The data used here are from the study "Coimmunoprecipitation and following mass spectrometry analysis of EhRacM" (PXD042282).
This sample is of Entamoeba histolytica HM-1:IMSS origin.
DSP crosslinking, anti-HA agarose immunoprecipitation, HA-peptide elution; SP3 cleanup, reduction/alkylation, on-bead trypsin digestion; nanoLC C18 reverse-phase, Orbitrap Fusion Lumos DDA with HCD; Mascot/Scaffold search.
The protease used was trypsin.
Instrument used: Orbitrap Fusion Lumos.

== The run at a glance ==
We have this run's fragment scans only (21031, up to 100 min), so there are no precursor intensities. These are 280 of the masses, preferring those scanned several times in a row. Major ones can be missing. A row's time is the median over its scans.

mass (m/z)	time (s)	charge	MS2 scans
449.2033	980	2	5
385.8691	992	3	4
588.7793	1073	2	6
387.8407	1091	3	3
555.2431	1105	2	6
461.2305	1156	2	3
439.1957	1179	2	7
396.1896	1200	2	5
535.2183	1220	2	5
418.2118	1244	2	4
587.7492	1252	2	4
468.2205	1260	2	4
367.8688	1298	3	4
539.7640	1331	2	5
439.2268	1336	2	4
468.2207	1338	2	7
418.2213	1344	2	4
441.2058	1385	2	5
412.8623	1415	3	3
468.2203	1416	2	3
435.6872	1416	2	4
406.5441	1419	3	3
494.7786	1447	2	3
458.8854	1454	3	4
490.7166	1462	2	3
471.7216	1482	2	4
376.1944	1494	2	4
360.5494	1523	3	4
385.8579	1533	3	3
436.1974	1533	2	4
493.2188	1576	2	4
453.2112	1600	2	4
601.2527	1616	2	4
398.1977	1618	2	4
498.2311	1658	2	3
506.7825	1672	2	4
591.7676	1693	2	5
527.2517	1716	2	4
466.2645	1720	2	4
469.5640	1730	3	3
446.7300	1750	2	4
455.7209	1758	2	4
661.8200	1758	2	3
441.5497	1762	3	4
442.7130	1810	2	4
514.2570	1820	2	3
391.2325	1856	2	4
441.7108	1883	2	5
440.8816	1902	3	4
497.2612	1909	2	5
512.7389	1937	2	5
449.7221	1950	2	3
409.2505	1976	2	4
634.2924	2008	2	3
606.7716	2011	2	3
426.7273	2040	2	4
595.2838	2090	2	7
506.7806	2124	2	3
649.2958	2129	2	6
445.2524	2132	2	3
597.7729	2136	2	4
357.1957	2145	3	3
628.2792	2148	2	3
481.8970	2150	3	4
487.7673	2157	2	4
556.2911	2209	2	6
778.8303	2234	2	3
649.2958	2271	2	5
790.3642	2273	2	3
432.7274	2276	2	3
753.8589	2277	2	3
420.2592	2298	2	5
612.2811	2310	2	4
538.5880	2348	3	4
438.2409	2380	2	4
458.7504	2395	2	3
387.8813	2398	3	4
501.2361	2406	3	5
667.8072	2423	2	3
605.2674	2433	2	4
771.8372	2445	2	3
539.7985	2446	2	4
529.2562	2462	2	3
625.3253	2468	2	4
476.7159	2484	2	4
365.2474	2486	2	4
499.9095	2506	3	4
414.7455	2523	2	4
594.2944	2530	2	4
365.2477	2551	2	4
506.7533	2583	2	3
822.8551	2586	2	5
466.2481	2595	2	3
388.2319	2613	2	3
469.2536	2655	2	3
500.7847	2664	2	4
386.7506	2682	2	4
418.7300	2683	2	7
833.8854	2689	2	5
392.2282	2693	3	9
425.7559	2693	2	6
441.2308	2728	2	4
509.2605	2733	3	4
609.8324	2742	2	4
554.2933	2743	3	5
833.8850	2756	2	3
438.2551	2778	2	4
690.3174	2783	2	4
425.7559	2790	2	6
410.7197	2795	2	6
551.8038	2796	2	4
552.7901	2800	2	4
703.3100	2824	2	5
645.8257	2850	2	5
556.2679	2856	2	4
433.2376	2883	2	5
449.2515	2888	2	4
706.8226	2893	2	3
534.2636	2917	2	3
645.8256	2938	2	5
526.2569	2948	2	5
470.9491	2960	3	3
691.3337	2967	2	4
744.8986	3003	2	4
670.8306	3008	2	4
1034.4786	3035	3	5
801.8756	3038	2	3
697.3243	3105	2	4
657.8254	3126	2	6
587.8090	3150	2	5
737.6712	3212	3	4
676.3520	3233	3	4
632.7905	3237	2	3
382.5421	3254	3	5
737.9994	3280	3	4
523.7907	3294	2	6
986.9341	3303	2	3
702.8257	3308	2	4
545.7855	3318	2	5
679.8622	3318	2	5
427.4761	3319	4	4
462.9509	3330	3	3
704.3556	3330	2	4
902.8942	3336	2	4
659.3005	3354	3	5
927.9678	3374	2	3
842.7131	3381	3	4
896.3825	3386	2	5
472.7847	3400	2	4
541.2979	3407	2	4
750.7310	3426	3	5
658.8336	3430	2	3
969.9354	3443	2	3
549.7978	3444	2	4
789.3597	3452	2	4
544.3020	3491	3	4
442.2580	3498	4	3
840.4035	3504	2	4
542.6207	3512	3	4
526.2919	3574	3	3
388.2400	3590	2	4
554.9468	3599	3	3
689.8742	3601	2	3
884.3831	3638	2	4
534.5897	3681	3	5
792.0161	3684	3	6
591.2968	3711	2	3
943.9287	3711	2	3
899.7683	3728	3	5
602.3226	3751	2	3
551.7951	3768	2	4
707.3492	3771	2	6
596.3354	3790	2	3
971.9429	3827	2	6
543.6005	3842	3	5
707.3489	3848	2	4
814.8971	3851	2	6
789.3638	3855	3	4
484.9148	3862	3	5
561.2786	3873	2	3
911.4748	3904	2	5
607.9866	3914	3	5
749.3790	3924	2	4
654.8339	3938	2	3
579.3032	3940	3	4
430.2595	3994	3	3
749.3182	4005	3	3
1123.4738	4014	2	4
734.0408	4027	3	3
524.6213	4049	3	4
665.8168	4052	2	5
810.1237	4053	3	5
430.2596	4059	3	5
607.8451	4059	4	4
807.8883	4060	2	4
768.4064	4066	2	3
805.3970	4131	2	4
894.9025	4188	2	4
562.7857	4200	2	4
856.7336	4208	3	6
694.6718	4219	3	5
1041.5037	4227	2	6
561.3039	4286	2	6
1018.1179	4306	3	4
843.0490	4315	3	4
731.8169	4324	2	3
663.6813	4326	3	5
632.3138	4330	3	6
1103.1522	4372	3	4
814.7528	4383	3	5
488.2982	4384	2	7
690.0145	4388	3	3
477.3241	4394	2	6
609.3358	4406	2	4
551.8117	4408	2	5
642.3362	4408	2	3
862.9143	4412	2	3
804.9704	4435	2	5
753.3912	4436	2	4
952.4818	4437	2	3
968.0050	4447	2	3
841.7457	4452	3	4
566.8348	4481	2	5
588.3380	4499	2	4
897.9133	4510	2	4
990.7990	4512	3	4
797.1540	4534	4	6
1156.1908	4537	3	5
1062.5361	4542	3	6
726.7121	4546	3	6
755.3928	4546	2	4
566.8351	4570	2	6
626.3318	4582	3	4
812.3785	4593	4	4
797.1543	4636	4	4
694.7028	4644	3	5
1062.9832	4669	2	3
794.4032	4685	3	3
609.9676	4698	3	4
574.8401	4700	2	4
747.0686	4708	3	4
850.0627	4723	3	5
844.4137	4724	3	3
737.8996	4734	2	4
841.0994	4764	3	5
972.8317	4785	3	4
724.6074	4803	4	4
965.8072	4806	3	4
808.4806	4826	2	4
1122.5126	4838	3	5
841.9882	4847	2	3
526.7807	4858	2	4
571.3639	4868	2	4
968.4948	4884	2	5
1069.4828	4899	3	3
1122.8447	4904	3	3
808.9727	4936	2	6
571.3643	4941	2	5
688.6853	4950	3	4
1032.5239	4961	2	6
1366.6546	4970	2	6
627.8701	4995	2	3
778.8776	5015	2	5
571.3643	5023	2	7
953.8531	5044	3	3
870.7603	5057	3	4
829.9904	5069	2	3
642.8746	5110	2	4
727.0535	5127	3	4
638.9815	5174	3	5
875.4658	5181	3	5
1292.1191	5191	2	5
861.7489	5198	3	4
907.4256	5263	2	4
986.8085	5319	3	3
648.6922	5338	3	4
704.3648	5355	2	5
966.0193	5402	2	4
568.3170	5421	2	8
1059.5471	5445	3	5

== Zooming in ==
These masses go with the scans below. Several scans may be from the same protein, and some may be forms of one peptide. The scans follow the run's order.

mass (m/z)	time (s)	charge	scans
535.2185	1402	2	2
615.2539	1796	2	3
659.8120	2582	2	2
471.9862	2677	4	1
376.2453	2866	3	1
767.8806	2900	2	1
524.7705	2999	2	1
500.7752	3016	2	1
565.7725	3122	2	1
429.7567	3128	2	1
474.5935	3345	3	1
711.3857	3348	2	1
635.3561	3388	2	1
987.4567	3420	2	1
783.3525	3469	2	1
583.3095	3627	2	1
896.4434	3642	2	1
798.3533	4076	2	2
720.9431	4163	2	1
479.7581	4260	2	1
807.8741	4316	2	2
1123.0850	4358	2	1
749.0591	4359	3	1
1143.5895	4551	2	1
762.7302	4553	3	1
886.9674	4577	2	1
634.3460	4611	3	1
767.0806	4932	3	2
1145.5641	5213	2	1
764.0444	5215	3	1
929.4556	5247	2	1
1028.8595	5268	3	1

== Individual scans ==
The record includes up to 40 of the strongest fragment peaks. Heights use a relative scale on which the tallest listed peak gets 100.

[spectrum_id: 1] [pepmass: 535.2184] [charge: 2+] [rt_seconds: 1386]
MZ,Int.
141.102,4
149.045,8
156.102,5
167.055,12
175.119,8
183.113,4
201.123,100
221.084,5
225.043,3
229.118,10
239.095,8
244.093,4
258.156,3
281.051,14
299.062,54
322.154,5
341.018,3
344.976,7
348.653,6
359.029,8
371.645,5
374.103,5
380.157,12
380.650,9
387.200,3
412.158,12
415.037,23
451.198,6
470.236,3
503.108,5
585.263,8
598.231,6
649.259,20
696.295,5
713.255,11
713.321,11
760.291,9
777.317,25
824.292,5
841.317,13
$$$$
Assignments: y1 +R 175.119 | y2 +M[+15.9949] 322.154 | y3 +E 451.198 | y4 +M[+15.9949] 598.231 | y5 +D 713.255 | y6 +Q 841.317 | b2 +DI 229.118 | y2-CH4SO 258.156 | y3-CH4SO 387.200 | y5-CH4SO 649.259 | y6-CH4SO 777.317 | y6-NH3 824.292 | y6-H2O++ 412.158 | a2 201.123
Possible identities: {"DIQDM[+15.9949]EM[+15.9949]R": 0.99}
Source protein: Ras GTPase activating protein, putative (EHI_035800, C4LY07)

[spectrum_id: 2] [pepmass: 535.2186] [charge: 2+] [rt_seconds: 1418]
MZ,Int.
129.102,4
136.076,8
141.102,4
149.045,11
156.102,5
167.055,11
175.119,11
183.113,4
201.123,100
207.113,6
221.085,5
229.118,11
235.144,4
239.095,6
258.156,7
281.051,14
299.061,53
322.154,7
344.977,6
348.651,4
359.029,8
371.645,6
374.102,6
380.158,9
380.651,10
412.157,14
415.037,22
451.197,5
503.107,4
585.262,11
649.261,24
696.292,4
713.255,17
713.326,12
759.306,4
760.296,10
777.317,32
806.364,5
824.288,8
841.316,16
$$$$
Same precursor as scan 1. Shared peaks include scan 1's b2, y1, y2, y3, y5 and y6.
Assignments: y1 +R 175.119 | y2 +M[+15.9949] 322.154 | y3 +E 451.197 | y5 +DM[+15.9949] 713.255 | y6 +Q 841.316 | b2 +DI 229.118 | y2-CH4SO 258.156 | y5-CH4SO 649.261 | y6-CH4SO 777.317 | y6-NH3 824.288 | y6-H2O++ 412.157 | a2 201.123
Possible identities: {"DIQDM[+15.9949]EM[+15.9949]R": 0.99}
Source protein: Ras GTPase activating protein, putative (EHI_035800, C4LY07)

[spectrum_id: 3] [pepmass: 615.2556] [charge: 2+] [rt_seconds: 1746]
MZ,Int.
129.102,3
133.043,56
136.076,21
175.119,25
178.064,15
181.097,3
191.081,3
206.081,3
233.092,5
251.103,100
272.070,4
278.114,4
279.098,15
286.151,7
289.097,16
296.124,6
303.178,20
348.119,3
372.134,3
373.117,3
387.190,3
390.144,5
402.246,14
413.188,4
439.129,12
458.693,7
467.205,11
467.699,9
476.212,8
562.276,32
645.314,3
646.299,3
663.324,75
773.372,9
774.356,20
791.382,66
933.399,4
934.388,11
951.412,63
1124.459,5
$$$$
Assignments: y1 +R 175.119 | y2 +Q 303.178 | y3 +V 402.246 | y4 +C[+57.0215] 562.276 | y5 +T 663.324 | y6 +Q 791.382 | y7 +C[+57.0215] 951.412 | y7++ 476.212 | b2 +DY 279.098 | b3 +C[+57.0215] 439.129 | y2-NH3 286.151 | y5-H2O 645.314 | y5-NH3 646.299 | y6-H2O 773.372 | y6-NH3 774.356 | y6-H2O++ 387.190 | y7-H2O 933.399 | y7-NH3 934.388 | y7-H2O++ 467.205 | y7-NH3++ 467.699 | a2 251.103 | internal-C[+57.0215]Q 289.097 | internal-C[+57.0215]QT-H2O 372.134 | internal-C[+57.0215]QT 390.144 | imm. C(cam) 133.043 | imm. Y 136.076
Possible identities: {"DYC[+57.0215]QTC[+57.0215]VQR": 0.99}
Source protein: Ras GTPase activating protein, putative (EHI_035800, C4LY07)

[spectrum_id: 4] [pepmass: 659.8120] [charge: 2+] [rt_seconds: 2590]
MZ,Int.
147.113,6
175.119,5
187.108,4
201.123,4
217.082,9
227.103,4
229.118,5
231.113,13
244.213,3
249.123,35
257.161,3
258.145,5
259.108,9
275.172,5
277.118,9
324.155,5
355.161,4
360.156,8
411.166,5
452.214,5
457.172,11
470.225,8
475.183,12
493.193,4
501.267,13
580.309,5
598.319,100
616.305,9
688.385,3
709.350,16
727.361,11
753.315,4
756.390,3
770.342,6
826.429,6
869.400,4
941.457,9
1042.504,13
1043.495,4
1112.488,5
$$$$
Assignments: y1 +K 147.113 | y2 +Q 275.172 | y4 +PE 501.267 | y5 +P 598.319 | y6 +E 727.361 | y7 +V 826.429 | y8 +D 941.457 | y9 +T 1042.504 | b2 +EF 277.118 | b4 +TD 493.193 | y2-H2O 257.161 | y2-NH3 258.145 | y5-H2O 580.309 | y6-H2O 709.350 | b2-H2O 259.108 | b3-H2O 360.156 | b4-H2O 475.183 | a2 249.123 | internal-VE-CO 201.123 | internal-TD 217.082 | internal-EP 227.103 | internal-VE 229.118 | internal-EPP 324.155 | internal-PEQ 355.161 | internal-PPEQ 452.214
Possible identities: {"EFTDVEPPEQK": 0.99}
Source protein: Ras GTPase activating protein, putative (EHI_035800, C4LY07)

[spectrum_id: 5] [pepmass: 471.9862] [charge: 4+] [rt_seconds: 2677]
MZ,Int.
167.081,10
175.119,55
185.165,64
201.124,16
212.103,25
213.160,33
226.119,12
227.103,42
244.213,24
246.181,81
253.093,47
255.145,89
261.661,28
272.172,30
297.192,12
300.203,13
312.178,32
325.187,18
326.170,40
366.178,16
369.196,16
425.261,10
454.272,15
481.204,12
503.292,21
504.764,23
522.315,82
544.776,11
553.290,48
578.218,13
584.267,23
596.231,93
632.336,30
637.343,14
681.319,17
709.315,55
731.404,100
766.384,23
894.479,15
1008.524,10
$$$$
Assignments: y1 +R 175.119 | y2 +H 312.178 | y3 +L 425.261 | y4 +P 522.315 | y4++ 261.661 | y5 +D 637.343 | y6 +E 766.384 | y7 +K 894.479 | y8 +N 1008.524 | y8++ 504.764 | y9++ +P 553.290 | y9+++ 369.196 | b2 +DH 253.093 | b3 +L 366.178 | b4 +D 481.204 | b5 +D 596.231 | b6 +L 709.315 | y9-NH3++ 544.776 | b5-H2O 578.218 | a6 681.319 | internal-PN 212.103 | internal-DPL 326.170 | internal-PNKED 584.267
Possible identities: {"DHLDDLAPNKEDPLHR": 0.99}
Source protein: Ras GTPase activating protein, putative (EHI_035800, C4LY07)

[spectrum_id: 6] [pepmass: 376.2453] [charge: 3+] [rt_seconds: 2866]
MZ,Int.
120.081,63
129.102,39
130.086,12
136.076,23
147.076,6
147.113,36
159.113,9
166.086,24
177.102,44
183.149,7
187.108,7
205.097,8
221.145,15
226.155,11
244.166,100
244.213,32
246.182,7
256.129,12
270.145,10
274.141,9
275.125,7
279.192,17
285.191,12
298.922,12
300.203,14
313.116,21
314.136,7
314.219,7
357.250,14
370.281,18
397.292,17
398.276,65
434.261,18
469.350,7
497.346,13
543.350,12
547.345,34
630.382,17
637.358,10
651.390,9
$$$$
Assignments: y1 +K 147.113 | y2 +P 244.166 | y3 +I 357.250 | y5 +SV 543.350 | y6 +S 630.382 | b3 +KGV 285.191 | b4 +I 398.276 | b5 +V 497.346 | y1-H2O 129.102 | y1-NH3 130.086 | y2-H2O 226.155 | a4 370.281 | a5 469.350 | internal-VSS-H2O 256.129 | internal-VSS 274.141
Possible identities: {"KGVIVSSVIPK": 0.99}
Source protein: Ras GTPase activating protein, putative (EHI_035800, C4LY07)

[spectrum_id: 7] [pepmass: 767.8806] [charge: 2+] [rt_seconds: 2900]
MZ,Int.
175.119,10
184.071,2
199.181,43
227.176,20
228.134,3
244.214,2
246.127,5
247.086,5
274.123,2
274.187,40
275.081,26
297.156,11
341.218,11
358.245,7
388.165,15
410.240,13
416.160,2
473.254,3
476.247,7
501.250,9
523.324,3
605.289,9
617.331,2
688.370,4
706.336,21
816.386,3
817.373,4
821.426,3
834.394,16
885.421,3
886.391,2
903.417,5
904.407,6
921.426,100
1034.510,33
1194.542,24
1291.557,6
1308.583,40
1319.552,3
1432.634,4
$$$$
Assignments: y1 +R 175.119 | y2 +V 274.187 | y4 +SD 476.247 | y5 +E 605.289 | y6 +T 706.336 | y7 +Q 834.394 | y8 +S 921.426 | y9 +I 1034.510 | y10 +C[+57.0215] 1194.542 | y11 +N 1308.583 | b2 +LI 227.176 | b3 +N 341.218 | b4 +C[+57.0215] 501.250 | y7-H2O 816.386 | y7-NH3 817.373 | y8-H2O 903.417 | y8-NH3 904.407 | y11-NH3 1291.557 | a2 199.181 | a4 473.254 | internal-IN 228.134 | internal-C[+57.0215]I-CO 246.127 | internal-NC[+57.0215]-CO 247.086 | internal-C[+57.0215]I 274.123 | internal-NC[+57.0215] 275.081 | internal-INC[+57.0215] 388.165
Possible identities: {"LINC[+57.0215]ISQTESDVR": 0.99}
Source protein: Ras GTPase activating protein, putative (EHI_035800, C4LY07)

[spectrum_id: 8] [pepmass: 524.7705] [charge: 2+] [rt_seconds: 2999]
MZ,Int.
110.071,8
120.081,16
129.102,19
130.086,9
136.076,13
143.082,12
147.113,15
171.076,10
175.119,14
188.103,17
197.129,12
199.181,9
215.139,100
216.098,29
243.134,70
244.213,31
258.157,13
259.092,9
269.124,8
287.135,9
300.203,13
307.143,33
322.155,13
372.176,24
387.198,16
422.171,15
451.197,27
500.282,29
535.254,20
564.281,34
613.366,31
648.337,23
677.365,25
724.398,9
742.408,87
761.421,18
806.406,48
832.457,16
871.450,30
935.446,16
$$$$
Assignments: y1 +R 175.119 | y2 +M[+15.9949] 322.155 | y3 +E 451.197 | y4 +L 564.281 | y5 +L 677.365 | y6 +E 806.406 | y7 +E 935.446 | b2 +LE 243.134 | b3 +E 372.176 | y2-CH4SO 258.157 | y3-CH4SO 387.198 | y4-CH4SO 500.282 | y5-CH4SO 613.366 | y6-CH4SO 742.408 | y7-CH4SO 871.450 | a2 215.139
Possible identities: {"LEELLEM[+15.9949]R": 0.99}
Source protein: Ras GTPase activating protein, putative (EHI_035800, C4LY07)
Apparently also in the isolation window: NTALLLDC[+57.0215]K [z=2] - y1 147.113 | b2 216.098 | b3 287.135 | y2 307.143 | y3 422.171 | y4 535.254 | y5 648.337 | y6 761.421 | y7 832.457

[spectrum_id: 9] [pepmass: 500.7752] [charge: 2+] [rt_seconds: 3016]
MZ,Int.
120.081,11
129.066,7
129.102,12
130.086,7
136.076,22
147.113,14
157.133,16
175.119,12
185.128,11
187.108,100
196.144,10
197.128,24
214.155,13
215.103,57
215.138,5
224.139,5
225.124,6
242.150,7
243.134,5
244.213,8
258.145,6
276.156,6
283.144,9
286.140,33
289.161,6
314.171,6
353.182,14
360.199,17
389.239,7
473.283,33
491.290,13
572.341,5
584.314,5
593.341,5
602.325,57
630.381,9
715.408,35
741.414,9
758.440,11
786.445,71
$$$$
Assignments: y1 +R 175.119 | y2 +N 289.161 | y3 +A 360.199 | y4 +I 473.283 | y5 +E 602.325 | y6 +L 715.408 | y7 +A 786.445 | b2 +DV 215.103 | b3 +A 286.140 | y5-H2O 584.314 | a2 187.108 | a3 258.145 | internal-AL-CO 157.133 | internal-AL 185.128 | internal-LE-CO 215.138 | internal-LE-H2O 225.124 | internal-LE 243.134 | internal-ALE 314.171
Possible identities: {"DVALEIANR": 0.99}
Source protein: Ras GTPase activating protein, putative (EHI_035800, C4LY07)

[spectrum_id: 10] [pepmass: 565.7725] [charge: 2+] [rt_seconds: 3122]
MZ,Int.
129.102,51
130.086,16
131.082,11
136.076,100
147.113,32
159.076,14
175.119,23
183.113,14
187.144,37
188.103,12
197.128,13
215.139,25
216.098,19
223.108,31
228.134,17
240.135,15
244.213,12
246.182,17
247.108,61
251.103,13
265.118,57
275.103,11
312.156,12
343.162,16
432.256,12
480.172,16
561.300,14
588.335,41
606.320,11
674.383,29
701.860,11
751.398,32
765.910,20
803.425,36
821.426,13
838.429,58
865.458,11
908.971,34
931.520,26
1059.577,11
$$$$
Assignments: y1 +K 147.113 | y2 +V 246.182 | y5 +NDL 588.335 | y6 +Y 751.398 | y7 +S 838.429 | y1-H2O 129.102 | y1-NH3 130.086 | b2-H2O 275.103 | a2 265.118 | internal-NDL 343.162 | internal-SYND 480.172 | imm. Y 136.076
Possible identities: {"EYSYNDLVK": 0.99}
Source protein: Ras GTPase activating protein, putative (EHI_035800, C4LY07)

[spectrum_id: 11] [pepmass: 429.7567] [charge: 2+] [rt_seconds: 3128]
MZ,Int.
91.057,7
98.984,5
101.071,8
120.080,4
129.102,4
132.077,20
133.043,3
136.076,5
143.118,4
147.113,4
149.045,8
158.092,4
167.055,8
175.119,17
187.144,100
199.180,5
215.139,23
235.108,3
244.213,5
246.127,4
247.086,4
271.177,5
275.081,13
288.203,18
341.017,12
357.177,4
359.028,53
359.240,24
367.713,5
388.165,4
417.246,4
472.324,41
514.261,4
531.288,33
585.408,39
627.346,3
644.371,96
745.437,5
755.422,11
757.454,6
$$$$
Assignments: y1 +R 175.119 | y2 +I 288.203 | y3 +E 417.246 | y4 +N 531.288 | y5 +L 644.371 | y6 +L 757.454 | b2 +TL 215.139 | y1-NH3 158.092 | y2-NH3 271.177 | y4-NH3 514.261 | y5-NH3 627.346 | a2 187.144 | internal-LNE 357.177
Possible identities: {"TLLNEIR": 0.99}
Source protein: Ras GTPase activating protein, putative (EHI_035800, C4LY07)
Apparently also in the isolation window: NC[+57.0215]LIALR [z=2] - b2 275.081 | y3 359.240 | b3 388.165 | y4 472.324 | y5 585.408 | y6 745.437

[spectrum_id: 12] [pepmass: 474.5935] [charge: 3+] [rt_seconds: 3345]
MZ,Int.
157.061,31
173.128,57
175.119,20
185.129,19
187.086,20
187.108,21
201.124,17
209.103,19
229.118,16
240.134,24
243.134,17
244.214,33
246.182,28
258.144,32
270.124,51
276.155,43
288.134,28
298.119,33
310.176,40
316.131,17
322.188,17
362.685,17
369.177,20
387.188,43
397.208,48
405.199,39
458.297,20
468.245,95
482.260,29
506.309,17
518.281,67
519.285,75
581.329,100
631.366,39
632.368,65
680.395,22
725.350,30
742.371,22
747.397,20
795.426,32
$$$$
Assignments: y2 +YK 310.176 | y3 +S 397.208 | y4 +A 468.245 | y5 +L 581.329 | y6 +V 680.395 | y7 +D 795.426 | b6 742.371 | b2-NH3 240.134 | b3-NH3 369.177 | b4-NH3 482.260 | b6-NH3 725.350 | b6-H2O++ 362.685
Possible identities: {"QKELQDVLASYK": 0.99}
Source protein: Ras GTPase activating protein, putative (EHI_035800, C4LY07)

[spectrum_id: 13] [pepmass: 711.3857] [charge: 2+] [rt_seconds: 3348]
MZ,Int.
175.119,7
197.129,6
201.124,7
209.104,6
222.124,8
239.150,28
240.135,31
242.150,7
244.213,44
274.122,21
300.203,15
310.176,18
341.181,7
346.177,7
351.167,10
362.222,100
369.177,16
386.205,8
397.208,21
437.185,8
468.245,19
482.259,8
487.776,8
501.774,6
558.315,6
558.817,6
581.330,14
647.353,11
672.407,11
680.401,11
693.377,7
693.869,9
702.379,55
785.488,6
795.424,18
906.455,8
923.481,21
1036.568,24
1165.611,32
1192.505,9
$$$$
Same neutral mass as scan 12, at another charge and at about the same time. Recurring here: that scan's y2, y3, y4, y5, y6 and y7.
Assignments: y2 +YK 310.176 | y3 +S 397.208 | y4 +A 468.245 | y5 +L 581.330 | y6 +V 680.401 | y7 +D 795.424 | y8 +Q 923.481 | y9 +L 1036.568 | y10 +E 1165.611 | y11++ +K 647.353 | b3 +QKE 386.205 | y8-NH3 906.455 | b2-H2O 239.150 | b2-NH3 240.135 | b3-NH3 369.177 | b4-NH3 482.259 | precursor-H2O++ 702.379 | internal-LQ 242.150
Possible identities: {"QKELQDVLASYK": 0.99}
Source protein: Ras GTPase activating protein, putative (EHI_035800, C4LY07)

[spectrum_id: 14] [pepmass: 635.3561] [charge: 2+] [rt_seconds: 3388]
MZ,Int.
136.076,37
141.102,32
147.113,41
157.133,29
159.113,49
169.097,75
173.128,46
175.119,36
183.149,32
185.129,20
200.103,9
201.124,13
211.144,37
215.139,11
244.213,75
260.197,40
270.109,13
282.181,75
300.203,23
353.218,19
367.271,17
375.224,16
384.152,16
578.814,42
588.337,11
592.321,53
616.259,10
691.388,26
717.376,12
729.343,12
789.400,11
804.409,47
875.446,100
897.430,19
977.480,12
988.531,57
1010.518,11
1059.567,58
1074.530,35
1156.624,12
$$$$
Assignments: y1 +K 147.113 | y2 +I 260.197 | y3 +D 375.224 | y5 +NV 588.337 | y6 +E 717.376 | y7 +S 804.409 | y8 +A 875.446 | y9 +I 988.531 | y10 +A 1059.567 | y11 +P 1156.624 | y11++ 578.814 | b2 +LP 211.144 | b3 +A 282.181 | b10 1010.518 | a2 183.149 | internal-PA-CO 141.102 | internal-AI-CO 157.133 | internal-PA 169.097 | internal-AI 185.129 | internal-PAIA 353.218
Possible identities: {"LPAIASENVDIK": 0.99}
Source protein: Ras GTPase activating protein, putative (EHI_035800, C4LY07)

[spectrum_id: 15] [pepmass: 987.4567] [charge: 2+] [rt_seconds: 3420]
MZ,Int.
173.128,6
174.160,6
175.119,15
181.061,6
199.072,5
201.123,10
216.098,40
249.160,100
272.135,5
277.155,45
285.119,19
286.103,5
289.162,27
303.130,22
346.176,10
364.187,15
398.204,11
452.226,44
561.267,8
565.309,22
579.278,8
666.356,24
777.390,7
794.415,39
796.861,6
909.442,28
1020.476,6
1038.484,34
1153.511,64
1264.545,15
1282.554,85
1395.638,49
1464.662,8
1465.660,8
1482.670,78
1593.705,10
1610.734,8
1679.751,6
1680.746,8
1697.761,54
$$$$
Assignments: y1 +R 175.119 | y2 +N 289.162 | y3 +Y 452.226 | y4 +L 565.309 | y5 +T 666.356 | y6 +Q 794.415 | y7 +D 909.442 | y8 +E 1038.484 | y9 +D 1153.511 | y10 +E 1282.554 | y11 +L 1395.638 | y12 +S 1482.670 | y13 +Q 1610.734 | y14 +S 1697.761 | b2 +YI 277.155 | b3 +S 364.187 | b5 +QS 579.278 | y2-NH3 272.135 | y6-NH3 777.390 | y8-H2O 1020.476 | y10-H2O 1264.545 | y12-H2O 1464.662 | y13-NH3 1593.705 | y13-H2O++ 796.861 | y14-H2O 1679.751 | y14-NH3 1680.746 | b3-H2O 346.176 | b5-H2O 561.267 | a2 249.160 | internal-IS-CO 173.128 | internal-IS 201.123 | internal-SQ 216.098 | internal-SQS-H2O 285.119 | internal-SQS 303.130 | y12-H2O iso1 1465.660
Possible identities: {"YISQSLEDEDQTLYNR": 0.99}
Source protein: Ras GTPase activating protein, putative (EHI_035800, C4LY07)

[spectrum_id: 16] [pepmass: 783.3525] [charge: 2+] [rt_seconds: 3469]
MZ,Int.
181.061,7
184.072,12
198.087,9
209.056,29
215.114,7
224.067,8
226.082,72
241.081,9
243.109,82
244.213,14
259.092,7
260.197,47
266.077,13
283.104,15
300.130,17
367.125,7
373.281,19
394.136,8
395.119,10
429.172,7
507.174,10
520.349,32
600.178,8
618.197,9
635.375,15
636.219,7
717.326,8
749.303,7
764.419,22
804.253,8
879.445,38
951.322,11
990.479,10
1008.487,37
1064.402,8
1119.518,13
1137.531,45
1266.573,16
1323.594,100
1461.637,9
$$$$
Assignments: y2 +LK 260.197 | y3 +I 373.281 | y4 +F 520.349 | y5 +D 635.375 | y6 +E 764.419 | y7 +D 879.445 | y8 +E 1008.487 | y9 +E 1137.531 | y10 +E 1266.573 | y11 +G 1323.594 | b2 +NQ 243.109 | b3 +G 300.130 | b4 +E 429.172 | y8-H2O 990.479 | y9-H2O 1119.518 | y12-H2O++ 717.326 | b2-NH3 226.082 | b3-NH3 283.104 | a2 215.114 | internal-EE-H2O 241.081 | internal-EE 259.092 | internal-DEDF 507.174
Possible identities: {"NQGEEEDEDFILK": 0.99}
Source protein: Ras GTPase activating protein, putative (EHI_035800, C4LY07)

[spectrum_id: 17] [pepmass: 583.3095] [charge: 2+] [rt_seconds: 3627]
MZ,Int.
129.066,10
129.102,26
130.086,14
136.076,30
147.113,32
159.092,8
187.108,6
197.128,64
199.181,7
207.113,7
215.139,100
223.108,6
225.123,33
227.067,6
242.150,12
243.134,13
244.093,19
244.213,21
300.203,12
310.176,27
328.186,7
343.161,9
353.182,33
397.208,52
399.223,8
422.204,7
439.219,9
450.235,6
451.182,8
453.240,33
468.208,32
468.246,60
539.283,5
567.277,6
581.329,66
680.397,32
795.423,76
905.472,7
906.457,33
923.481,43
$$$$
Compared with scan 13, the neutral mass is about 256.15 Da lighter. Shared peaks include scan 13's y2, y3, y4, y5, y6, y7 and y8.
Assignments: y1 +K 147.113 | y2 +Y 310.176 | y3 +S 397.208 | y4 +A 468.246 | y5 +L 581.329 | y6 +V 680.397 | y7 +D 795.423 | y8 +Q 923.481 | b2 +EL 243.134 | y1-H2O 129.102 | y1-NH3 130.086 | y4-H2O 450.235 | y8-H2O 905.472 | y8-NH3 906.457 | y8-H2O++ 453.240 | b2-H2O 225.123 | b3-H2O 353.182 | b4-H2O 468.208 | b5-H2O 567.277 | a2 215.139 | internal-LQ 242.150 | internal-QD 244.093 | internal-DVL 328.186 | internal-QDV 343.161 | internal-DVLA 399.223 | imm. Y 136.076
Possible identities: {"ELQDVLASYK": 0.99}
Source protein: Ras GTPase activating protein, putative (EHI_035800, C4LY07)

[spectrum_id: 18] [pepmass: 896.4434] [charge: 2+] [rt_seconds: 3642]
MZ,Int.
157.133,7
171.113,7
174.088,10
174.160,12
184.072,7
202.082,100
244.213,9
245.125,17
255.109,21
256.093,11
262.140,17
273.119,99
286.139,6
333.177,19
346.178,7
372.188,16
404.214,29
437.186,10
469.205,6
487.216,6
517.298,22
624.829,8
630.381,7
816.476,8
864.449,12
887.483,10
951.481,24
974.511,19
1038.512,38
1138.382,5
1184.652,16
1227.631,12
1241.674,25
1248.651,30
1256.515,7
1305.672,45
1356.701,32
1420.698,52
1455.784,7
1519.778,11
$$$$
Assignments: y2 +DK 262.140 | y3 +A 333.177 | y4 +A 404.214 | y5 +L 517.298 | y6 +I 630.381 | y8 +SM[+15.9949] 864.449 | y9 +S 951.481 | y10 +S 1038.512 | y12 +PL 1248.651 | y12++ 624.829 | y13 +G 1305.672 | y14 +D 1420.698 | y15 +V 1519.778 | b2 +NS 202.082 | b3 +A 273.119 | b4 +V 372.188 | b5 +D 487.216 | y9-CH4SO 887.483 | y10-CH4SO 974.511 | y12-CH4SO 1184.652 | y13-CH4SO 1241.674 | y14-CH4SO 1356.701 | b2-H2O 184.072 | b3-H2O 255.109 | b3-NH3 256.093 | b5-H2O 469.205 | a2 174.088 | a3 245.125 | internal-AV 171.113 | internal-AVD 286.139
Possible identities: {"NSAVDGPLSSSM[+15.9949]ILAADK": 0.99}
Source protein: Ras GTPase activating protein, putative (EHI_035800, C4LY07)

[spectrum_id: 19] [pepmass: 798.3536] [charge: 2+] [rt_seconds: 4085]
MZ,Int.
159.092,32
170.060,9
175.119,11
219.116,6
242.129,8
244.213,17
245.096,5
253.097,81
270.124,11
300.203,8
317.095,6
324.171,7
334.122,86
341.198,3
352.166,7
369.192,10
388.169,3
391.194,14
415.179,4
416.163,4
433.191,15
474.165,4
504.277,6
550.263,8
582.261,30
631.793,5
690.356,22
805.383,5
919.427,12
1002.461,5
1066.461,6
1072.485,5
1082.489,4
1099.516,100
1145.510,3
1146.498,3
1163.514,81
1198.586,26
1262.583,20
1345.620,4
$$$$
Assignments: y1 +R 175.119 | y3 +SE 391.194 | y4 +I 504.277 | y5 +W 690.356 | y6 +D 805.383 | y7 +N 919.427 | y8 +M[+15.9949] 1066.461 | y9 +P 1163.514 | y9++ 582.261 | y10 +V 1262.583 | y10++ 631.793 | b2 +WM[+15.9949] 334.122 | b3 +V 433.191 | y8-CH4SO 1002.461 | y9-CH4SO 1099.516 | y9-H2O 1145.510 | y9-NH3 1146.498 | y9-CH4SO++ 550.263 | y10-CH4SO 1198.586 | y11-CH4SO 1345.620 | b2-CH4SO 270.124 | b3-CH4SO 369.192 | b3-H2O 415.179 | internal-PM[+15.9949] 245.096 | internal-PM[+15.9949]ND 474.165 | imm. W 159.092
Possible identities: {"WM[+15.9949]VPM[+15.9949]NDWISER": 0.99}
Source protein: Ras GTPase activating protein, putative (EHI_035800, C4LY07)

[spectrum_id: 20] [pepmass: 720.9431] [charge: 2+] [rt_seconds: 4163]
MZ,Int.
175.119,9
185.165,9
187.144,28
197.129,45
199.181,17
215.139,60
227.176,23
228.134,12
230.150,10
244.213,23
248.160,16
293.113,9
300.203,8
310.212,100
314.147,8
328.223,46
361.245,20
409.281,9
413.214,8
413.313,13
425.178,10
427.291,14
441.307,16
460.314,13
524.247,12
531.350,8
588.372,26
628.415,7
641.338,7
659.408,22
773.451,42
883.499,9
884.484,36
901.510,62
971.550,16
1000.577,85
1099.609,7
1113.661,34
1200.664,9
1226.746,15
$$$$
Assignments: y2 +TK 248.160 | y3 +L 361.245 | y4 +V 460.314 | y5 +A 531.350 | y6 +G 588.372 | y7 +A 659.408 | y8 +N 773.451 | y9 +Q 901.510 | y10 +V 1000.577 | y11 +L 1113.661 | y12 +L 1226.746 | b2 +IT 215.139 | b3 +L 328.223 | b4 +L 441.307 | y2-H2O 230.150 | y9-H2O 883.499 | y9-NH3 884.484 | b2-H2O 197.129 | b3-H2O 310.212 | a2 187.144 | a4 413.313 | internal-LL-CO 199.181 | internal-LL 227.176 | internal-VQ 228.134 | internal-QNA 314.147 | internal-VQNA 413.214 | internal-TLLV 427.291
Possible identities: {"ITLLVQNAGAVLTK": 0.99}
Source protein: Ras GTPase activating protein, putative (EHI_035800, C4LY07)
Apparently also in the isolation window: ELTQDDIQLLVR [z=2] - y1 175.119 | y5 628.415 | y8 971.550 | y9 1099.609 | y10 1200.664

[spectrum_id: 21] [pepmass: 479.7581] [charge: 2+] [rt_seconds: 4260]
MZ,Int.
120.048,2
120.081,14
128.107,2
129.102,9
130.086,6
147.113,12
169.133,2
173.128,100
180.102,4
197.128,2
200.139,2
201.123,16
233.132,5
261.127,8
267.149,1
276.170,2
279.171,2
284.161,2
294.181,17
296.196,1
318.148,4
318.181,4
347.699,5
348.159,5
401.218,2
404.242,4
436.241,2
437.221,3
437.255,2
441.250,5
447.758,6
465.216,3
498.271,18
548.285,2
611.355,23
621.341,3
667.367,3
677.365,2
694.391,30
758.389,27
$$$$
Assignments: y1 +K 147.113 | y2 +F 294.181 | y3 +F 441.250 | y4 +G 498.271 | y5 +L 611.355 | y6 +M[+15.9949] 758.389 | y7++ +L 436.241 | b2 +SL 201.123 | b3 +M[+15.9949] 348.159 | y1-H2O 129.102 | y1-NH3 130.086 | y2-H2O 276.170 | y6-CH4SO 694.391 | y7-CH4SO++ 404.242 | b3-CH4SO 284.161 | a2 173.128 | precursor-CH4SO++ 447.758 | internal-LM[+15.9949]-CO 233.132 | internal-LM[+15.9949] 261.127 | internal-M[+15.9949]LG 318.148 | internal-LGF 318.181 | internal-M[+15.9949]LGF 465.216 | imm. F 120.081
Possible identities: {"SLM[+15.9949]LGFFK": 0.99}
Source protein: Ras GTPase activating protein, putative (EHI_035800, C4LY07)

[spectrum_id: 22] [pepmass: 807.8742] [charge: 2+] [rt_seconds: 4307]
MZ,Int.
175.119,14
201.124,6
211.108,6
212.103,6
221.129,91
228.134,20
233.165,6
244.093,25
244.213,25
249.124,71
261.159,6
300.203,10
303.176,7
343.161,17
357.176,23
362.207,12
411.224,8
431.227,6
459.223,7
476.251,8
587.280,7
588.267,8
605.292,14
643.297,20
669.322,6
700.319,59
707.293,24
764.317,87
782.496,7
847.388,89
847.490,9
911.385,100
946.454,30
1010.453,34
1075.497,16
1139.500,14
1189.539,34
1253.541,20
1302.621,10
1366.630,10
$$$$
Assignments: y1 +R 175.119 | y2 +Q 303.176 | y5 +PC[+57.0215]M[+15.9949] 707.293 | y6 +G 764.317 | y7 +F 911.385 | y8 +V 1010.453 | y9 +E 1139.500 | y10 +N 1253.541 | y11 +L 1366.630 | b2 +TF 249.124 | b3 +L 362.207 | b4 +N 476.251 | b5 +E 605.292 | y5-CH4SO 643.297 | y6-CH4SO 700.319 | y7-CH4SO 847.388 | y8-CH4SO 946.454 | y9-CH4SO 1075.497 | y10-CH4SO 1189.539 | y11-CH4SO 1302.621 | b4-NH3 459.223 | b5-H2O 587.280 | b5-NH3 588.267 | a2 221.129 | internal-LN 228.134 | internal-FL-CO 233.165 | internal-NE 244.093 | internal-FL 261.159 | internal-NEV 343.161 | internal-LNE 357.176
Possible identities: {"TFLNEVFGPC[+57.0215]M[+15.9949]QR": 0.99}
Source protein: Ras GTPase activating protein, putative (EHI_035800, C4LY07)

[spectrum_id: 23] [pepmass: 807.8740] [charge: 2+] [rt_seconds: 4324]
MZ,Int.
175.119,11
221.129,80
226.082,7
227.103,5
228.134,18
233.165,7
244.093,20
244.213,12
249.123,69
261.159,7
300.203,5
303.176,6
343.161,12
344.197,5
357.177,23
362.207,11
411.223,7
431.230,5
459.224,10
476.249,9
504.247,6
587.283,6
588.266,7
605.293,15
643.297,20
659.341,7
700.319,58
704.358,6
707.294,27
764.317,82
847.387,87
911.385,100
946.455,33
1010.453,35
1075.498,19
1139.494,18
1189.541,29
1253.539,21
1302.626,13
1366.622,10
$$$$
Same precursor as scan 22 and at about the same time. Recurring here: that scan's y2, y5, y6, y7, y8, y9, y10 and y11.
Assignments: y1 +R 175.119 | y2 +Q 303.176 | y5 +PC[+57.0215]M[+15.9949] 707.294 | y6 +G 764.317 | y7 +F 911.385 | y8 +V 1010.453 | y9 +E 1139.494 | y10 +N 1253.539 | y11 +L 1366.622 | b2 +TF 249.123 | b3 +L 362.207 | b4 +N 476.249 | b5 +E 605.293 | b6 +V 704.358 | y5-CH4SO 643.297 | y6-CH4SO 700.319 | y7-CH4SO 847.387 | y8-CH4SO 946.455 | y9-CH4SO 1075.498 | y10-CH4SO 1189.541 | y11-CH4SO 1302.626 | b3-H2O 344.197 | b4-NH3 459.224 | b5-H2O 587.283 | b5-NH3 588.266 | a2 221.129 | internal-NE-H2O 226.082 | internal-LN 228.134 | internal-FL-CO 233.165 | internal-NE 244.093 | internal-FL 261.159 | internal-NEV 343.161 | internal-LNE 357.177 | internal-FLNE 504.247
Possible identities: {"TFLNEVFGPC[+57.0215]M[+15.9949]QR": 0.99}
Source protein: Ras GTPase activating protein, putative (EHI_035800, C4LY07)

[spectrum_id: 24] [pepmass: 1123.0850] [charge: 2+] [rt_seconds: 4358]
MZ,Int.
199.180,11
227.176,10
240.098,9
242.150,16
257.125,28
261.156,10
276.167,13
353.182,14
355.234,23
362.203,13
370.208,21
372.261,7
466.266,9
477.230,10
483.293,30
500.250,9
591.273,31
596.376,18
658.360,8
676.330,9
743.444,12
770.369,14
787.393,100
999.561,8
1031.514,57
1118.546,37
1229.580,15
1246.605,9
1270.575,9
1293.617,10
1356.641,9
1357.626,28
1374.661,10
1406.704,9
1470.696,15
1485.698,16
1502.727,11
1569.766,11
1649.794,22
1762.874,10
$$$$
Assignments: y2 +NK 261.156 | y3 +T 362.203 | y4 +D 477.230 | y5 +N 591.273 | y7 +PV 787.393 | y9 +PF 1031.514 | y10 +S 1118.546 | y11 +Q 1246.605 | y12 +Q 1374.661 | y13 +Q 1502.727 | y14 +F 1649.794 | y15 +L 1762.874 | b2 +IL 227.176 | b3 +Q 355.234 | b4 +Q 483.293 | b5 +L 596.376 | b6 +F 743.444 | b8 +QQ 999.561 | y7-NH3 770.369 | y11-NH3 1229.580 | y12-NH3 1357.626 | y13-NH3 1485.698 | b4-NH3 466.266 | a2 199.180 | internal-LQ 242.150 | internal-QQ 257.125 | internal-LQQ 370.208
Possible identities: {"ILQQLFQQQSPFPVNDTNK": 0.99}
Source protein: Ras GTPase activating protein, putative (EHI_035800, C4LY07)

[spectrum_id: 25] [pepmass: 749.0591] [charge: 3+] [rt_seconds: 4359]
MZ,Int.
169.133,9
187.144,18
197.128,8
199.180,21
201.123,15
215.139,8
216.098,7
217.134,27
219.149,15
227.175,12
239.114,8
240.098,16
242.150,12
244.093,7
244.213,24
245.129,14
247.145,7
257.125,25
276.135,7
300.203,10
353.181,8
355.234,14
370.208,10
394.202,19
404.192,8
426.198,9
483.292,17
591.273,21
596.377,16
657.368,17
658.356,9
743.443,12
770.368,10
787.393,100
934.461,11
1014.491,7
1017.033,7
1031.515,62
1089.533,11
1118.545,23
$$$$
The same neutral mass as scan 24, in a different charge state and at about the same time. The peaks in common include scan 24's b3, b4, b5, b6, y5, y7, y9 and y10.
Assignments: y5 591.273 | y7 +PV 787.393 | y7++ 394.202 | y8 +F 934.461 | y9 +P 1031.515 | y10 +S 1118.545 | b2 +IL 227.175 | b3 +Q 355.234 | b4 +Q 483.292 | b5 +L 596.377 | b6 +F 743.443 | y7-NH3 770.368 | y9-NH3 1014.491 | a2 199.180 | internal-PV-CO 169.133 | internal-PV 197.128 | internal-QS 216.098 | internal-PF-CO 217.134 | internal-LQ 242.150 | internal-PF 245.129 | internal-QQ 257.125 | internal-FQ 276.135 | internal-LQQ 370.208 | internal-FQQ 404.192 | internal-PVND 426.198
Possible identities: {"ILQQLFQQQSPFPVNDTNK": 0.99}
Source protein: Ras GTPase activating protein, putative (EHI_035800, C4LY07)

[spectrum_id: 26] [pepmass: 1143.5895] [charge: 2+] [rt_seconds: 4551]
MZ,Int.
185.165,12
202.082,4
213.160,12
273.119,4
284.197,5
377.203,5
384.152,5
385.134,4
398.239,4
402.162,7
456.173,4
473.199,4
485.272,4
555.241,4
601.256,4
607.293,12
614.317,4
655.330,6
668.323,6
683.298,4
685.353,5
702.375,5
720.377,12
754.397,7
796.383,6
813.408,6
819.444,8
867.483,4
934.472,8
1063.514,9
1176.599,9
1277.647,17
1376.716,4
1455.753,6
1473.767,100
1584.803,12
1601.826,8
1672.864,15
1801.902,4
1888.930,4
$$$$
Assignments: y3 +TEK 377.203 | y5 +TE 607.293 | y6 +L 720.377 | y7 +V 819.444 | y8 +D 934.472 | y9 +E 1063.514 | y10 +L 1176.599 | y11 +T 1277.647 | y12 +V 1376.716 | y13 +P 1473.767 | y14 +Q 1601.826 | y15 +A 1672.864 | y16 +E 1801.902 | y17 +S 1888.930 | b2 +VI 213.160 | b3 +A 284.197 | b4 +N 398.239 | b5 +S 485.272 | b6 +E 614.317 | b7 +A 685.353 | b8 +Q 813.408 | y13-H2O 1455.753 | y14-NH3 1584.803 | b7-NH3 668.323 | b8-NH3 796.383 | a2 185.165 | internal-NS 202.082 | internal-ANS 273.119 | internal-ANSE 402.162 | internal-PVTLED 655.330
Possible identities: {"VIANSEAQPVTLEDVLTETEK": 0.99}
Source protein: Ras GTPase activating protein, putative (EHI_035800, C4LY07)

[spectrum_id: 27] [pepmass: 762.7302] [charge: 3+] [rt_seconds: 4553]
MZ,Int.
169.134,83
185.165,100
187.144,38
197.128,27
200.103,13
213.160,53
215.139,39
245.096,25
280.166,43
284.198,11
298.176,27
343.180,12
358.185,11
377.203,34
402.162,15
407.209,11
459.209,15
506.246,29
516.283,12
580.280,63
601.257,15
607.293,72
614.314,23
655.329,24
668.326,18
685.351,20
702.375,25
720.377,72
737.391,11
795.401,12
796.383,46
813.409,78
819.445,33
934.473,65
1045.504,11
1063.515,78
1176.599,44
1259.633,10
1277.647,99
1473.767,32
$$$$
The same neutral mass as scan 26, at another charge and at about the same time. Shared peaks include that scan's y5, y6, y7, y8, y9, y10, y11 and y13.
Assignments: y3 +TEK 377.203 | y4 +E 506.246 | y5 +T 607.293 | y6 +L 720.377 | y7 +V 819.445 | y8 +D 934.473 | y9 +E 1063.515 | y10 +L 1176.599 | y11 +T 1277.647 | y13 +PV 1473.767 | y13++ 737.391 | b2 +VI 213.160 | b3 +A 284.198 | b6 +NSE 614.314 | b7 +A 685.351 | b8 +Q 813.409 | y9-H2O 1045.504 | y11-H2O 1259.633 | b7-NH3 668.326 | b8-H2O 795.401 | b8-NH3 796.383 | a2 185.165 | internal-PV-CO 169.134 | internal-TL-CO 187.144 | internal-PV 197.128 | internal-AQ 200.103 | internal-TL 215.139 | internal-PVT-H2O 280.166 | internal-PVT 298.176 | internal-ANSE 402.162 | internal-TLED 459.209 | internal-PVTLED 655.329
Possible identities: {"VIANSEAQPVTLEDVLTETEK": 0.99}
Source protein: Ras GTPase activating protein, putative (EHI_035800, C4LY07)

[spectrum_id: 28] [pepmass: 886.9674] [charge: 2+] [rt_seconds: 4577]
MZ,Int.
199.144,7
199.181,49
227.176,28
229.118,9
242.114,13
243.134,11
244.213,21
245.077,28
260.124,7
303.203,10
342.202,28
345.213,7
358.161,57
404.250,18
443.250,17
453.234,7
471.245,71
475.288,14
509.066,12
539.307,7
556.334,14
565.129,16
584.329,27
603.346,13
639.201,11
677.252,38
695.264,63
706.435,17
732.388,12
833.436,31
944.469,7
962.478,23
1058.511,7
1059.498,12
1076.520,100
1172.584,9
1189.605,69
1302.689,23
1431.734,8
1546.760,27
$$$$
Assignments: y3 +GVK 303.203 | y4 +T 404.250 | y5 +A 475.288 | y6 +Q 603.346 | y7 +E 732.388 | y8 +T 833.436 | y9 +E 962.478 | y10 +N 1076.520 | y11 +I 1189.605 | y12 +L 1302.689 | y13 +E 1431.734 | y14 +D 1546.760 | b2 +IL 227.176 | b3 +D 342.202 | b4 +E 471.245 | b5 +L 584.329 | y9-H2O 944.469 | y10-H2O 1058.511 | y10-NH3 1059.498 | y11-NH3 1172.584 | b4-H2O 453.234 | a2 199.181 | a4 443.250 | a5 556.334 | internal-LD 229.118 | internal-EL 243.134 | internal-DE 245.077 | internal-LDE 358.161
Possible identities: {"ILDELINETEQATGVK": 0.99}
Source protein: Ras GTPase activating protein, putative (EHI_035800, C4LY07)

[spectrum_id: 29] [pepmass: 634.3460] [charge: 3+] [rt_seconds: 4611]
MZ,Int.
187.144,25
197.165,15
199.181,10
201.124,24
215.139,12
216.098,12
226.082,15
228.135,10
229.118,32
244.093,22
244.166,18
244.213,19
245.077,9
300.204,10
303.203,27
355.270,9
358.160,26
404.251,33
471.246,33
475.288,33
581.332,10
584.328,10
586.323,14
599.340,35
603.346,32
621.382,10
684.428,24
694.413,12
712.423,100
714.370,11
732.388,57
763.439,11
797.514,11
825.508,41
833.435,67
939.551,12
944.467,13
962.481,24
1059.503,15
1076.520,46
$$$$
Against scan 28, this peptide measures about 128.10 Da heavier. Recurring here: that scan's y3, y4, y5, y6, y7, y8, y9 and y10. Shifted by that mass: that scan's b2 to 355.270 (b3 here), b4 to 599.340 (b5 here), b5 to 712.423 (b6 here).
Assignments: y3 +GVK 303.203 | y4 +T 404.251 | y5 +A 475.288 | y6 +Q 603.346 | y7 +E 732.388 | y8 +T 833.435 | y9 +E 962.481 | y10 +N 1076.520 | b3 +KIL 355.270 | b5 +DE 599.340 | b6 +L 712.423 | b7 +I 825.508 | b8 +N 939.551 | y6-NH3 586.323 | y9-H2O 944.467 | y10-NH3 1059.503 | b5-H2O 581.332 | b6-H2O 694.413 | a6 684.428 | a7 797.514 | internal-LD-CO 201.124 | internal-NE-CO 216.098 | internal-NE-H2O 226.082 | internal-IN 228.135 | internal-LD 229.118 | internal-NE 244.093 | internal-DE 245.077 | internal-LDE 358.160 | internal-ILDE 471.246
Possible identities: {"KILDELINETEQATGVK": 0.99}
Source protein: Ras GTPase activating protein, putative (EHI_035800, C4LY07)

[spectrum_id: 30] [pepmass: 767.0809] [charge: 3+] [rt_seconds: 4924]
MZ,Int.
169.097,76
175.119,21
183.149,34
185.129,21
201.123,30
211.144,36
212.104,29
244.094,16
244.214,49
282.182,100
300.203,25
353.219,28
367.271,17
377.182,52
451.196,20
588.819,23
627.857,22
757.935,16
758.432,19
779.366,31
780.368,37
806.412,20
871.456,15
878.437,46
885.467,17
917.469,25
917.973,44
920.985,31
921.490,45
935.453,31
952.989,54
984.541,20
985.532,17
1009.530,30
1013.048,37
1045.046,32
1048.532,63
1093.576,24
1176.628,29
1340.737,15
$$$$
Against scan 8, the neutral mass is about 1250.69 Da heavier. Recurring here: that scan's y1, y3, y6 and y7.
Assignments: y1 +R 175.119 | y3 +EM[+15.9949] 451.196 | y6 +ELL 806.412 | y7 +E 935.453 | y8 +L 1048.532 | y9 +K 1176.628 | y9++ 588.819 | y15++ 917.469 | y16++ +A 952.989 | y17++ +I 1009.530 | y18++ +A 1045.046 | y19++ +P 1093.576 | b2 +LP 211.144 | b3 +A 282.182 | y7-CH4SO 871.456 | y8-CH4SO 984.541 | y11-CH4SO 1340.737 | y15-CH4SO++ 885.467 | y16-CH4SO++ 920.985 | y18-CH4SO++ 1013.048 | a2 183.149 | internal-PA 169.097 | internal-AI 185.129 | internal-EN 244.094 | internal-PAIA 353.219 | y15++ iso1 917.973 | y16-CH4SO++ iso1 921.490
Possible identities: {"LPAIASENVDIKLEELLEM[+15.9949]R": 0.99}
Source protein: Ras GTPase activating protein, putative (EHI_035800, C4LY07)

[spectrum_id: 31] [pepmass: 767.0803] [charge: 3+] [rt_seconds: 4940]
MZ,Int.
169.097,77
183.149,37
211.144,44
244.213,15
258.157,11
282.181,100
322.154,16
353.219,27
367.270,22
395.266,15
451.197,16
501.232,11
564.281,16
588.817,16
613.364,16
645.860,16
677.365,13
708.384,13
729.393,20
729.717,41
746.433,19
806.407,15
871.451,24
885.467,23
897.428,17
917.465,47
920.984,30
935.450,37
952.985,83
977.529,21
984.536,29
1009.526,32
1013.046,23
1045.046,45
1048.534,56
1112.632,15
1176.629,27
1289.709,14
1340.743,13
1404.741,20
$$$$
Same precursor as scan 30 and at about the same time. Recurring here: that scan's y7, y8, y9, y9++, y15++, y16++, y17++ and y18++.
Assignments: y2 +M[+15.9949]R 322.154 | y3 +E 451.197 | y4 +L 564.281 | y5 +L 677.365 | y6 +E 806.407 | y7 +E 935.450 | y8 +L 1048.534 | y9 +K 1176.629 | y9++ 588.817 | y10 +I 1289.709 | y11 +D 1404.741 | y15++ 917.465 | y16++ +A 952.985 | y17++ +I 1009.526 | y18++ +A 1045.046 | b2 +LP 211.144 | b3 +A 282.181 | b4 +I 395.266 | y2-CH4SO 258.157 | y5-CH4SO 613.364 | y7-CH4SO 871.451 | y8-CH4SO 984.536 | y9-CH4SO 1112.632 | y11-CH4SO 1340.743 | y15-CH4SO++ 885.467 | y16-CH4SO++ 920.984 | y17-CH4SO++ 977.529 | y18-CH4SO++ 1013.046 | a2 183.149 | a4 367.270 | internal-PA 169.097 | internal-PAIA 353.219
Possible identities: {"LPAIASENVDIKLEELLEM[+15.9949]R": 0.99}
Source protein: Ras GTPase activating protein, putative (EHI_035800, C4LY07)

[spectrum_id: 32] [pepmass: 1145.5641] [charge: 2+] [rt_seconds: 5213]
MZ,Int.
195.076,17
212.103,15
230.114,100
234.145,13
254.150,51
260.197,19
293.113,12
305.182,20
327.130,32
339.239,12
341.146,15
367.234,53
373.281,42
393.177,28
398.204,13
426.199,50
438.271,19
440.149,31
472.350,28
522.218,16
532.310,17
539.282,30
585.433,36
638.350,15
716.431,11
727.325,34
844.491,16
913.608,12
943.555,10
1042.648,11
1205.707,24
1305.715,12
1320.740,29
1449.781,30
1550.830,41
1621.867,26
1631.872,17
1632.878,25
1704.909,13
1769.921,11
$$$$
Assignments: y2 +LK 260.197 | y3 +L 373.281 | y4 +V 472.350 | y5 +L 585.433 | y8 +NTI 913.608 | y9 +E 1042.648 | y10 +Y 1205.707 | y11 +D 1320.740 | y12 +E 1449.781 | y13 +T 1550.830 | y14 +A 1621.867 | b2 +TQ 230.114 | b3 +Y 393.177 | b4 +E 522.218 | y15-CH4SO 1704.909 | b2-H2O 212.103 | internal-YE 293.113 | internal-YEM[+15.9949] 440.149
Possible identities: {"TQYEM[+15.9949]ATEDYENTILVLLK": 0.99}
Source protein: Ras GTPase activating protein, putative (EHI_035800, C4LY07)

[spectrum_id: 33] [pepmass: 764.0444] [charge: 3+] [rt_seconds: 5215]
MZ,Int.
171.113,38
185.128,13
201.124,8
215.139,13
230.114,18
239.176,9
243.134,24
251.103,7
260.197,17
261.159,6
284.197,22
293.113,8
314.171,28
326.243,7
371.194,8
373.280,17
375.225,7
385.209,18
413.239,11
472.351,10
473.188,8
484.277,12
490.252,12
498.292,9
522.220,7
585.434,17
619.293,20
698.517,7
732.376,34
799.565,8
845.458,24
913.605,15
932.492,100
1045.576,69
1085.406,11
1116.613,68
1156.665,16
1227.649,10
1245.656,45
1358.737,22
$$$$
The same neutral mass as scan 32, in a different charge state and at about the same time. The peaks in common include that scan's b2, b4, y2, y3, y4, y5 and y8.
Assignments: y2 +LK 260.197 | y3 +L 373.280 | y4 +V 472.351 | y5 +L 585.434 | y6 +I 698.517 | y7 +T 799.565 | y8 +N 913.605 | b2 +TQ 230.114 | b4 +YE 522.220 | b9 1085.406
Possible identities: {"TQYEM[+15.9949]ATEDYENTILVLLK": 0.99}
Source protein: Ras GTPase activating protein, putative (EHI_035800, C4LY07)
Apparently also in the isolation window: VALEALSLLEDDLK [z=2] - b2 171.113 | b3 284.197 | y3 375.225 | b4 413.239 | b5 484.277 | y4 490.252 | y5 619.293 | y6 732.376 | y7 845.458 | y8 932.492 | y9 1045.576 | y10 1116.613 | y11 1245.656 | y12 1358.737

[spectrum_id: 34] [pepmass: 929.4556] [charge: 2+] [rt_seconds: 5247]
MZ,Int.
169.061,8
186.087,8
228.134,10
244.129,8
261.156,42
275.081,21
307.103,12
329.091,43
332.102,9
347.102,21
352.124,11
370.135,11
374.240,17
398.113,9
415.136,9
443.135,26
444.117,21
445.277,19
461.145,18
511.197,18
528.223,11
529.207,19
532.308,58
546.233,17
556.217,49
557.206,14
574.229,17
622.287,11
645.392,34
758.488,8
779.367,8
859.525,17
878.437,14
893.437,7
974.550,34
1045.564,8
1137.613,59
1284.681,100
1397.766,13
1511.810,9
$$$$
Assignments: y2 +NK 261.156 | y3 +I 374.240 | y4 +A 445.277 | y5 +S 532.308 | y6 +I 645.392 | y8 +TI 859.525 | y9 +D 974.550 | y10 +Y 1137.613 | y11 +F 1284.681 | y12 +I 1397.766 | y13 +N 1511.810 | b3 +EGC[+57.0215] 347.102 | b4 +N 461.145 | b5 +I 574.229 | y2-NH3 244.129 | b2-H2O 169.061 | b3-H2O 329.091 | b4-H2O 443.135 | b4-NH3 444.117 | b5-H2O 556.217 | b5-NH3 557.206 | a5 546.233 | internal-NI 228.134 | internal-C[+57.0215]N 275.081 | internal-GC[+57.0215]N 332.102
Possible identities: {"EGC[+57.0215]NIFYDTIISAINK": 0.99}
Source protein: Ras GTPase activating protein, putative (EHI_035800, C4LY07)

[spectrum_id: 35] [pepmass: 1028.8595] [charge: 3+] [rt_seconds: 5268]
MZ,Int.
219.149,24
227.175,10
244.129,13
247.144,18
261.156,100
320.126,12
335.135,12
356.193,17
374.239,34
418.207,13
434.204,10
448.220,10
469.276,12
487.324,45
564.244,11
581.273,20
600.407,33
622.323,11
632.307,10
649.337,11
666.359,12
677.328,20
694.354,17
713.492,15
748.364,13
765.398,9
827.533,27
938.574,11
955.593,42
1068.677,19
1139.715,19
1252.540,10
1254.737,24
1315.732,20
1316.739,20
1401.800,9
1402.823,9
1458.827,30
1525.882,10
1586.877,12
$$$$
Assignments: y2 +NK 261.156 | y3 +I 374.239 | y4 +L 487.324 | y5 +L 600.407 | y6 +I 713.492 | y7 +N 827.533 | y8 +Q 955.593 | y9 +I 1068.677 | y10 +A 1139.715 | y11 +D 1254.737 | y12 +F 1401.800 | y13 +G 1458.827 | y14 +Q 1586.877 | b2 +FV 247.144 | b4 +GN 418.207 | b5 +Y 581.273 | b6 +I 694.354 | b7 +A 765.398 | y2-NH3 244.129 | y8-NH3 938.574 | b5-NH3 564.244 | b6-NH3 677.328 | b7-NH3 748.364 | b12-NH3 1252.540 | a2 219.149 | a6 666.359 | internal-IL 227.175 | internal-GFD 320.126 | internal-GNY 335.135 | internal-IQN 356.193 | internal-VGNY 434.204 | internal-GNYI 448.220 | internal-IQNI 469.276
Possible identities: {"FVGNYIASSSNETQQGFDAIQNILLINK": 0.99}
Source protein: Ras GTPase activating protein, putative (EHI_035800, C4LY07)

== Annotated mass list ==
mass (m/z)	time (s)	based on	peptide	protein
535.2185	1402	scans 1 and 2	DIQDM[+15.9949]EM[+15.9949]R	Ras GTPase activating protein, putative (C4LY07)
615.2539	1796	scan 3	DYC[+57.0215]QTC[+57.0215]VQR	Ras GTPase activating protein, putative (C4LY07)
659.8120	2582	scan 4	EFTDVEPPEQK	Ras GTPase activating protein, putative (C4LY07)
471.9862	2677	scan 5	DHLDDLAPNKEDPLHR	Ras GTPase activating protein, putative (C4LY07)
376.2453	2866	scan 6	KGVIVSSVIPK	Ras GTPase activating protein, putative (C4LY07)
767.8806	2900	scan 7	LINC[+57.0215]ISQTESDVR	Ras GTPase activating protein, putative (C4LY07)
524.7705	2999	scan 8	LEELLEM[+15.9949]R	Ras GTPase activating protein, putative (C4LY07)
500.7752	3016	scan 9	DVALEIANR	Ras GTPase activating protein, putative (C4LY07)
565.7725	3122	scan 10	EYSYNDLVK	Ras GTPase activating protein, putative (C4LY07)
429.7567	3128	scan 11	TLLNEIR	Ras GTPase activating protein, putative (C4LY07)
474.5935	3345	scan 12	QKELQDVLASYK	Ras GTPase activating protein, putative (C4LY07)
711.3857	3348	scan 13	QKELQDVLASYK	Ras GTPase activating protein, putative (C4LY07)
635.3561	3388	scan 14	LPAIASENVDIK	Ras GTPase activating protein, putative (C4LY07)
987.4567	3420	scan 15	YISQSLEDEDQTLYNR	Ras GTPase activating protein, putative (C4LY07)
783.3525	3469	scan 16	NQGEEEDEDFILK	Ras GTPase activating protein, putative (C4LY07)
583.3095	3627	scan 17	ELQDVLASYK	Ras GTPase activating protein, putative (C4LY07)
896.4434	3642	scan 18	NSAVDGPLSSSM[+15.9949]ILAADK	Ras GTPase activating protein, putative (C4LY07)
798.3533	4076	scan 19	WM[+15.9949]VPM[+15.9949]NDWISER	Ras GTPase activating protein, putative (C4LY07)
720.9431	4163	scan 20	ITLLVQNAGAVLTK	Ras GTPase activating protein, putative (C4LY07)
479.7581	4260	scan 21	SLM[+15.9949]LGFFK	Ras GTPase activating protein, putative (C4LY07)
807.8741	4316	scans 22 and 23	TFLNEVFGPC[+57.0215]M[+15.9949]QR	Ras GTPase activating protein, putative (C4LY07)
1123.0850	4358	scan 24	ILQQLFQQQSPFPVNDTNK	Ras GTPase activating protein, putative (C4LY07)
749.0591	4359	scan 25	ILQQLFQQQSPFPVNDTNK	Ras GTPase activating protein, putative (C4LY07)
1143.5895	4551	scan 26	VIANSEAQPVTLEDVLTETEK	Ras GTPase activating protein, putative (C4LY07)
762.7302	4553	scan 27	VIANSEAQPVTLEDVLTETEK	Ras GTPase activating protein, putative (C4LY07)
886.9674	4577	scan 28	ILDELINETEQATGVK	Ras GTPase activating protein, putative (C4LY07)
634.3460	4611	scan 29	KILDELINETEQATGVK	Ras GTPase activating protein, putative (C4LY07)
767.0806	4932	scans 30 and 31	LPAIASENVDIKLEELLEM[+15.9949]R	Ras GTPase activating protein, putative (C4LY07)
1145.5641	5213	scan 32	TQYEM[+15.9949]ATEDYENTILVLLK	Ras GTPase activating protein, putative (C4LY07)
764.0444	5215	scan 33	TQYEM[+15.9949]ATEDYENTILVLLK	Ras GTPase activating protein, putative (C4LY07)
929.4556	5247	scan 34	EGC[+57.0215]NIFYDTIISAINK	Ras GTPase activating protein, putative (C4LY07)
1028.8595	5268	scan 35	FVGNYIASSSNETQQGFDAIQNILLINK	Ras GTPase activating protein, putative (C4LY07)

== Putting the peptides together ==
- Scans 1, 2, 3, 4, 5, 6, 7, 8, 9, 10, 11, 12, 13, 14, 15, 16, 17, 18, 19, 20, 21, 22, 23, 24, 25, 26, 27, 28, 29, 30, 31, 32, 33, 34 and 35: 28 peptides of Ras GTPase activating protein, putative (EHI_035800, C4LY07). These scans cover residues 6-42, 76-88, 95-101, 109-130, 173-185, 251-263, 280-296, 326-341, 381-439, 449-459, 492-507, 532-547, 550-578, 620-628, 653-673, 695-714 and 738-757 of its 787 residues.